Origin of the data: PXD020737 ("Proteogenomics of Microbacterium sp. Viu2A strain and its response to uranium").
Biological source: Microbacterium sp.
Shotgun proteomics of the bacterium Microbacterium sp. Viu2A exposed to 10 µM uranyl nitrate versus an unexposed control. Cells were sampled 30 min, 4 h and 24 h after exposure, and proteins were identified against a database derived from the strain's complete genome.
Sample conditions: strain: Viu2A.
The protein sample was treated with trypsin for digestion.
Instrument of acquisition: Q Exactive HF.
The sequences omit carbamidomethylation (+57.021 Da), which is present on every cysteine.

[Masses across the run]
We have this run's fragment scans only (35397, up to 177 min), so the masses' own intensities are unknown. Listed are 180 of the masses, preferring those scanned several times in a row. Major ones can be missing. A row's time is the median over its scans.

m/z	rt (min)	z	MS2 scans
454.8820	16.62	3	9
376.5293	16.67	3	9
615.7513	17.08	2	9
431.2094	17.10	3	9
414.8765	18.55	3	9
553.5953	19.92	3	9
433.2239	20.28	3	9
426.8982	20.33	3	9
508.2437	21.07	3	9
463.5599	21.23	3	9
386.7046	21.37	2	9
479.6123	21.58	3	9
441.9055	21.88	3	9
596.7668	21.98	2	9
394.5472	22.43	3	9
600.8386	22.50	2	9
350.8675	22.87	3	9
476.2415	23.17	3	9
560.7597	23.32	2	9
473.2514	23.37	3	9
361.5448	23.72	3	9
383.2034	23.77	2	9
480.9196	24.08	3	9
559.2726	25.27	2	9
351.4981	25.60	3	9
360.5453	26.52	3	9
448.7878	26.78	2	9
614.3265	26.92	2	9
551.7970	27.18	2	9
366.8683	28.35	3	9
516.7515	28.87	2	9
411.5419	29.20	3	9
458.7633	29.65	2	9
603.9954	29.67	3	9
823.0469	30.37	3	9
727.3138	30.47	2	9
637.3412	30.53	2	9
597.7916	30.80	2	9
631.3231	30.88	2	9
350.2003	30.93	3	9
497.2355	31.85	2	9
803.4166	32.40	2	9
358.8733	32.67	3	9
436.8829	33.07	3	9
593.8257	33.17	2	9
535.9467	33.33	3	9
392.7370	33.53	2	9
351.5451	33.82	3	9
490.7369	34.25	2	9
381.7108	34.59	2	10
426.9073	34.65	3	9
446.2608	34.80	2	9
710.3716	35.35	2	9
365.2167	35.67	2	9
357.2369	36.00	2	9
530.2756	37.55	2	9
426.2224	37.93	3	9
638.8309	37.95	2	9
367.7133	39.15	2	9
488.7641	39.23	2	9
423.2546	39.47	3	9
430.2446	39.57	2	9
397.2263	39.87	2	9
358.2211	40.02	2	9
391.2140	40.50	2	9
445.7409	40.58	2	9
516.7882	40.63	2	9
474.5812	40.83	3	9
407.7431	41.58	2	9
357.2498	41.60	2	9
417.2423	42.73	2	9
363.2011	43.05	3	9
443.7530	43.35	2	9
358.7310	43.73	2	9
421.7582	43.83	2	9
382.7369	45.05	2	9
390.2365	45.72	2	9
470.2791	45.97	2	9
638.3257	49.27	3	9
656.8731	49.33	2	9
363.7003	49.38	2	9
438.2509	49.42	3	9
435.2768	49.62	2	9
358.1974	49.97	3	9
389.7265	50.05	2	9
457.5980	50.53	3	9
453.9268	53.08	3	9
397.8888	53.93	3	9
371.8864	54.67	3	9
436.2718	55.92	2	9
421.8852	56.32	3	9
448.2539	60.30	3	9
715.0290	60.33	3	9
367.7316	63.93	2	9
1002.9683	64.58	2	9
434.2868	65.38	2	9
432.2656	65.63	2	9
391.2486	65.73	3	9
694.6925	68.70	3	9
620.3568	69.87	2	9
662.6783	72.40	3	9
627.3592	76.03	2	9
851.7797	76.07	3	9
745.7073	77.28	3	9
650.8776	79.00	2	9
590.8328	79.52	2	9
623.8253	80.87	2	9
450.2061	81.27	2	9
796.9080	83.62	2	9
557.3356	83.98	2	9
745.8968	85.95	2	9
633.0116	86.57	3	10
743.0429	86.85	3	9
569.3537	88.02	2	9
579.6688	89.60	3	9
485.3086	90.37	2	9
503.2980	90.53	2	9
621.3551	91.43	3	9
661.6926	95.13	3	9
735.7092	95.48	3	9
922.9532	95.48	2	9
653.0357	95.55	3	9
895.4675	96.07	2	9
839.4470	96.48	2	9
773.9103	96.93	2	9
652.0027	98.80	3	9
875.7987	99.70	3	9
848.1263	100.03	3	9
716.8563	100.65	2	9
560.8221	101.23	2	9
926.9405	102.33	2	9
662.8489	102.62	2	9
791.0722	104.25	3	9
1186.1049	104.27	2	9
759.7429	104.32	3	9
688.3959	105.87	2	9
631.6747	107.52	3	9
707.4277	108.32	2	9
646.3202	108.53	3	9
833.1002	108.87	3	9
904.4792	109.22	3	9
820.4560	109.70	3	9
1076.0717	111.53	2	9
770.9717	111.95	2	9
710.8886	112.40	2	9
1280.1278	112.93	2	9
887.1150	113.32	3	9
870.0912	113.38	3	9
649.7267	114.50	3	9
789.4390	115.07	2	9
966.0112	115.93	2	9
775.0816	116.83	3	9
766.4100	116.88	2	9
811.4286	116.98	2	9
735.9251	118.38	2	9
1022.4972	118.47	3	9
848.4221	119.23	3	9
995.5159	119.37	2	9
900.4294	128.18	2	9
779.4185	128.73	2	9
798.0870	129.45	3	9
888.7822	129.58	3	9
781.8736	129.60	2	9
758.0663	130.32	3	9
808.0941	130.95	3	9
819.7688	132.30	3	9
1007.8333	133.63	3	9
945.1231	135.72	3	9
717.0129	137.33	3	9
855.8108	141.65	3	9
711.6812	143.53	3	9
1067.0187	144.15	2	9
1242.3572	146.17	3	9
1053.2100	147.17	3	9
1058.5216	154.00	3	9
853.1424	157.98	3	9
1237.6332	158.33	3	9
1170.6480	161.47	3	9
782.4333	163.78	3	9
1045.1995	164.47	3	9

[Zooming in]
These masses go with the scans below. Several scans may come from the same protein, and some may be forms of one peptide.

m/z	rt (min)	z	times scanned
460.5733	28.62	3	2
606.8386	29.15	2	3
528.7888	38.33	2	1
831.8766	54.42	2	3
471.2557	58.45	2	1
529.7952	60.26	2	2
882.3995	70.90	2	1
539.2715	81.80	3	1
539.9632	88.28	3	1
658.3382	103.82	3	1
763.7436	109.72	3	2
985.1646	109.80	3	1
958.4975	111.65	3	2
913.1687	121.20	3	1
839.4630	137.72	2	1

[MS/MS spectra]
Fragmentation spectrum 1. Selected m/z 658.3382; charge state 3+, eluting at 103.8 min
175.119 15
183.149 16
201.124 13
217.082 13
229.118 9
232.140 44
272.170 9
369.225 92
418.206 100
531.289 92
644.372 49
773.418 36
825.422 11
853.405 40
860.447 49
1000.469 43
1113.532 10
Matched peaks: 175.119: y1 +R; 232.140: y2 +G; 418.206: y4 +GE; 531.289: y5 +L; 644.372: y6 +I; 773.418: y7 +E; 860.447: y8 +S; 229.118: b2 +VE; 853.405: b8; 1000.469: b9 +F; 201.124: a2; 217.082: internal ES
Match: VEESHTGLFLSEILGEGR
Match probability: 99%

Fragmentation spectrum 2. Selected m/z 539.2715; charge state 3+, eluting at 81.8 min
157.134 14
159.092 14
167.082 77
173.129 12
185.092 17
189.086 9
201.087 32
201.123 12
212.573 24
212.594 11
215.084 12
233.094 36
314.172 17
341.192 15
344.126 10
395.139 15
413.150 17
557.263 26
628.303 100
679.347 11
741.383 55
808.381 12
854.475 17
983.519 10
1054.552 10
Matched peaks: 341.192: y3 +HGK; 557.263: y5 +SE; 628.303: y6 +A; 741.383: y7 +L; 854.475: y8 +L; 983.519: y9 +E; 1054.552: y10 +A; 344.126: b3-H2O; 233.094: a2; 173.129: internal SL-CO; 189.086: internal TS; 201.087: internal AE; 201.123: internal SL; 314.172: internal LAE
Match: EMTSLAELLASEHGK
Match probability: 99%

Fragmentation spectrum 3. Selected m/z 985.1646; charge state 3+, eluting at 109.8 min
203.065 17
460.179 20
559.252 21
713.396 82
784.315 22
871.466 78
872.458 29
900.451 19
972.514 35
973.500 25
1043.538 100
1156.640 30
Matched peaks: 713.396: y6; 871.466: y8 +GT; 972.514: y9 +T; 1156.640: y11 +IA; 559.252: b5; 900.451: b8 +IDL; 872.458: a8
Match: SADWVIDLGPEGGSGGGQIIATGTPEQIAR via the M+1 peak
Match probability: 90%

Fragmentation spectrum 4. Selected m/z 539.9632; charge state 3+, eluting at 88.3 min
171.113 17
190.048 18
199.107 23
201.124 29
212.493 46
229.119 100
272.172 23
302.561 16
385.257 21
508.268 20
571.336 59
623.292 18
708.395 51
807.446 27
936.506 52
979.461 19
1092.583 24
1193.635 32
Matched peaks: 272.172: y2 +PR; 385.257: y3 +L; 571.336: y4 +W; 708.395: y5 +H; 936.506: y7 +EV; 1193.635: y10 +TGV; 229.119: b2 +ID; 201.124: a2; 171.113: internal PT-CO; 199.107: internal PT
Match: IDVPTGVEVHWLPR
Match probability: 99%

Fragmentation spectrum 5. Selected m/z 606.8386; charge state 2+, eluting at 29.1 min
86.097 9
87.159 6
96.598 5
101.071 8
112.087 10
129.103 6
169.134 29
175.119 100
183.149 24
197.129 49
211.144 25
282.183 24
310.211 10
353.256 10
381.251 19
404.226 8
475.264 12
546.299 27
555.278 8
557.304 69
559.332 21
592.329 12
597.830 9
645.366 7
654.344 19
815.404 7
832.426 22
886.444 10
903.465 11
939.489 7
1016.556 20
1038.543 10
Matched peaks: 175.119: y1 +R; 559.332: y4 +EVR; 832.426: y7 +SAD; 903.465: y8 +A; 1016.556: y9 +L; 557.304: y10²⁺ +P; 197.129: b2 +VP; 310.211: b3 +L; 381.251: b4 +A; 654.344: b7 +SAD; 815.404: y7-NH3; 886.444: y8-NH3; 169.134: a2; 353.256: a4; 597.830: precursor-H2O²⁺; 183.149: internal PL-CO; 211.144: internal PL; 282.183: internal PLA; 555.278: internal PLASAD; 86.097: immonium L/I; 112.087: immonium R-NH3
Match: VPLASADEVRR
Match probability: 99%
Likely also present: M[Oxidation]DQDEPRGEVVAAGATR [z=3] - 404.226: y4; 475.264: y5; 546.299: y6; 645.366: y7

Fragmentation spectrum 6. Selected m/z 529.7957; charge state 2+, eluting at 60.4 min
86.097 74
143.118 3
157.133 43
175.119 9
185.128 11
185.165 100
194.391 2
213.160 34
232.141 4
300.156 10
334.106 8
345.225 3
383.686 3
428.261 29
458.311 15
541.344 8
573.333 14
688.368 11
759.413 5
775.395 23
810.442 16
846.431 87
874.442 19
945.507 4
Matched peaks: 175.119: y1 +R; 232.141: y2 +G; 345.225: y3 +L; 458.311: y4 +I; 573.333: y5 +D; 688.368: y6 +D; 775.395: y7 +S; 846.431: y8 +A; 945.507: y9 +V; 213.160: b2 +LV; 185.165: a2; 86.097: immonium L/I
Match: LVASDDILGR
Match probability: 99%
Likely also present: AIDAM[Oxidation]IPVGR [z=2] - 185.128: b2; 300.156: b3; 428.261: y4; 541.344: y5; 759.413: y7; 874.442: y8

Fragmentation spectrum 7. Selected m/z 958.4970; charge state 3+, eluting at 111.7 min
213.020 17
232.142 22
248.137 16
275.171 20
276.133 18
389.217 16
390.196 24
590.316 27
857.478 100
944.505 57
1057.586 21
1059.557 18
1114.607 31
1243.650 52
Matched peaks: 275.171: y2 +QK; 390.196: y3 +D; 590.316: y5 +SI; 857.478: y8 +PAV; 1057.586: y10 +LS; 1114.607: y11 +G; 1243.650: y12 +E; 276.133: b2 +QF; 389.217: b3 +L; 248.137: a2
Match: QFLGQVDRPDVDFIEGLSPAVSIDQK
Match probability: 90%

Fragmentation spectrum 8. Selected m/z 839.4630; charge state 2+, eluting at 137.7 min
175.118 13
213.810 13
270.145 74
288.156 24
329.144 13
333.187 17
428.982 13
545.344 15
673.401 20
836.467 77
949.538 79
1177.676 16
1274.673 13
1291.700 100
Matched peaks: 175.118: y1 +R; 333.187: y3 +AS; 545.344: y5 +VL; 673.401: y6 +Q; 836.467: y7 +Y; 949.538: y8 +L; 1177.676: y10 +DI; 1291.700: y11 +N; 288.156: b3 +SSL; 1274.673: y11-NH3; 270.145: b3-H2O; 329.144: internal VND
Match: SSLVNDILYQVLASR
Match probability: 99%

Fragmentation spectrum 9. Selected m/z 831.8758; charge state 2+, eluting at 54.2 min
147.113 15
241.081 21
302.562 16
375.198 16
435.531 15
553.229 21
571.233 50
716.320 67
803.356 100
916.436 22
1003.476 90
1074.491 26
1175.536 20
Matched peaks: 375.198: y3 +EAR; 716.320: y6 +PED; 803.356: y7 +S; 916.436: y8 +L; 1003.476: y9 +S; 1074.491: y10 +A; 1175.536: y11 +T; 241.081: b2-H2O; 571.233: b5-H2O
Match: [Acetyl]-SEQTTASLSPEDEAR
Match probability: 99%

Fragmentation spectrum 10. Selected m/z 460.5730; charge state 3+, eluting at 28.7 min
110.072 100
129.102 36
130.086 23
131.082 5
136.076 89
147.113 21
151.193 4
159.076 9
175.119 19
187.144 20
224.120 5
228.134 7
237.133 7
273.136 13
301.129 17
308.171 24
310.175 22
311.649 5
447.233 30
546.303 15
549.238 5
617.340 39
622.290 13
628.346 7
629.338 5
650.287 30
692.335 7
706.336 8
Matched peaks: 147.113: y1 +K; 310.175: y2 +Y; 447.233: y3 +H; 224.120: y3²⁺; 546.303: y4 +V; 617.340: y5 +A; 549.238: b4; 650.287: b5 +T; 129.102: y1-H2O; 130.086: y1-NH3; 622.290: a5; 237.133: internal VH; 273.136: internal HY-CO; 301.129: internal HY; 308.171: internal AVH; 110.072: immonium H; 136.076: immonium Y
Match: YNRDTLAVHYK
Match probability: 99%

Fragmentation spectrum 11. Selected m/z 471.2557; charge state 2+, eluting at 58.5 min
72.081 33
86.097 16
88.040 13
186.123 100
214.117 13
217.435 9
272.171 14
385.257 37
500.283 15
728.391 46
Matched peaks: 272.171: y2 +PR; 385.257: y3 +I; 500.283: y4 +D; 728.391: y6 +DI; 214.117: b2 +NV; 186.123: a2; 72.081: immonium V; 86.097: immonium L/I; 88.040: immonium D
Match: NVDIDIPR
Match probability: 75%
Lower-ranked matches: NVDLDIPR - 25%
I/L variants: identical fragment masses.

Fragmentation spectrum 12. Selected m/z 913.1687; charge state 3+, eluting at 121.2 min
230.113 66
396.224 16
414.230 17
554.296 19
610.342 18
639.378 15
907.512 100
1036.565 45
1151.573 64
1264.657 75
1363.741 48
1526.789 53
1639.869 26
Matched peaks: 610.342: y5; 907.512: y8 +PSI; 1036.565: y9 +E; 1151.573: y10 +D; 1264.657: y11 +L; 1363.741: y12 +V; 1526.789: y13 +Y; 1639.869: y14 +L; 414.230: b4; 396.224: b4-H2O; 230.113: internal TQ
Match: LATQIGSGLTGVLYVLDEPSIGLHQR
Match probability: 90%

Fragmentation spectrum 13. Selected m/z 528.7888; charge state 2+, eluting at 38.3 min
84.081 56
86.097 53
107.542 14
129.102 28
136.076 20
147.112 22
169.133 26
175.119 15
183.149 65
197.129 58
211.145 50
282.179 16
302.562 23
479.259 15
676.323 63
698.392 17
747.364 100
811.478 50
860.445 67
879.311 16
Relative to scan 5, the neutral mass is about 156.10 Da lighter. The peaks in common include scan 5's b2 and y1. Shifted by that mass, divided by the ion's charge: scan 5's y7 to 676.323 (y6 here), y8 to 747.364 (y7 here), y9 to 860.445 (y8 here), y10²⁺ to 479.259 (y9²⁺ here).
Matched peaks: 175.119: y1 +R; 676.323: y6; 747.364: y7 +A; 860.445: y8 +L; 479.259: y9²⁺ +P; 197.129: b2 +VP; 169.133: a2; 183.149: internal PL-CO; 211.145: internal PL; 282.179: internal PLA; 86.097: immonium L/I
Match: VPLASADEVR
Match probability: 99%

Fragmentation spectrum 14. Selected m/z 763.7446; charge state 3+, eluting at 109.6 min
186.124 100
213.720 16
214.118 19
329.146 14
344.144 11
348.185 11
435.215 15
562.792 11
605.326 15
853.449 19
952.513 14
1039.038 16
Matched peaks: 348.185: y4; 435.215: y5 +S; 605.326: y7 +GL; 853.449: y9 +FT; 952.513: y10 +V; 214.118: b2 +NV; 329.146: b3 +D; 186.124: a2; 344.144: internal DID
Match: NVDIDIPRDSLVVFTGLSGSGK
Match probability: 65%
Lower-ranked matches: NVDLDIPRDSLVVFTGLSGSGK - 20%
I/L variants: identical fragment masses.

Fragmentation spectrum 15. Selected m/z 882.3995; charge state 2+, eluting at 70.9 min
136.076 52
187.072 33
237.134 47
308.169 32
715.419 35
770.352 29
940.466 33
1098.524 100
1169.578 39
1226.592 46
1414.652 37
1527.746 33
Matched peaks: 770.352: y6; 940.466: y8 +GI; 1098.524: y10 +GT; 1169.578: y11 +A; 1226.592: y12 +G; 1414.652: y14 +ST; 187.072: b2 +GE; 136.076: immonium Y
Match: GEYSTGAGTGIDVYSMR
Match probability: 90%

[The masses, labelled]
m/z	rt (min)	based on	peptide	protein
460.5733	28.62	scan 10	YNRDTLAVHYK	uvrA
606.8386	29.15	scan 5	VPLASADEVRR	CoA-acylating methylmalonate-semialdehyde dehydrogenase (A0ACD4B5F0)
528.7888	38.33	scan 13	VPLASADEVR	CoA-acylating methylmalonate-semialdehyde dehydrogenase (A0ACD4B5F0)
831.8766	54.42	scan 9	[Acetyl]-SEQTTASLSPEDEAR	Divalent metal cation transporter (A0AAJ5VC38)
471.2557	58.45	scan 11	NVDIDIPR (I or L uncertain)	uvrA
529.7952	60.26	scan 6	LVASDDILGR	uvrA
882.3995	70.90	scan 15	GEYSTGAGTGIDVYSMR	CoA-acylating methylmalonate-semialdehyde dehydrogenase (A0ACD4B5F0)
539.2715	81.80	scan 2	EMTSLAELLASEHGK	CoA-acylating methylmalonate-semialdehyde dehydrogenase (A0ACD4B5F0)
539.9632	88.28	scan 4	IDVPTGVEVHWLPR	Siderophore-interacting protein (A0AAJ5VC26)
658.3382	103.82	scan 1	VEESHTGLFLSEILGEGR	uvrA
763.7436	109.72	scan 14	NVDIDIPRDSLVVFTGLSGSGK (I or L uncertain)	uvrA
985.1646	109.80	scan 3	SADWVIDLGPEGGSGGGQIIATGTPEQIAR via the M+1 peak	uvrA
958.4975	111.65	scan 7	QFLGQVDRPDVDFIEGLSPAVSIDQK	uvrA
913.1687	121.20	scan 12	LATQIGSGLTGVLYVLDEPSIGLHQR	uvrA
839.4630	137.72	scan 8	SSLVNDILYQVLASR	uvrA

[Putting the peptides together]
- Scans 1, 3, 6, 7, 8, 10, 11, 12 and 14: 9 peptides of UvrABC system protein A (uvrA, A0AAD4A0N0, Microbacterium maritypicum). These scans cover residues 24-45, 71-96, 215-224, 510-535, 660-674, 783-793 and 909-956 of its 962 residues.
- Scans 2, 5, 13 and 15: 4 peptides of CoA-acylating methylmalonate-semialdehyde dehydrogenase (NMQ05_15970, A0ACD4B5F0, Microbacterium maritypicum). These scans cover residues 36-46, 80-94 and 122-138 of its 500 residues.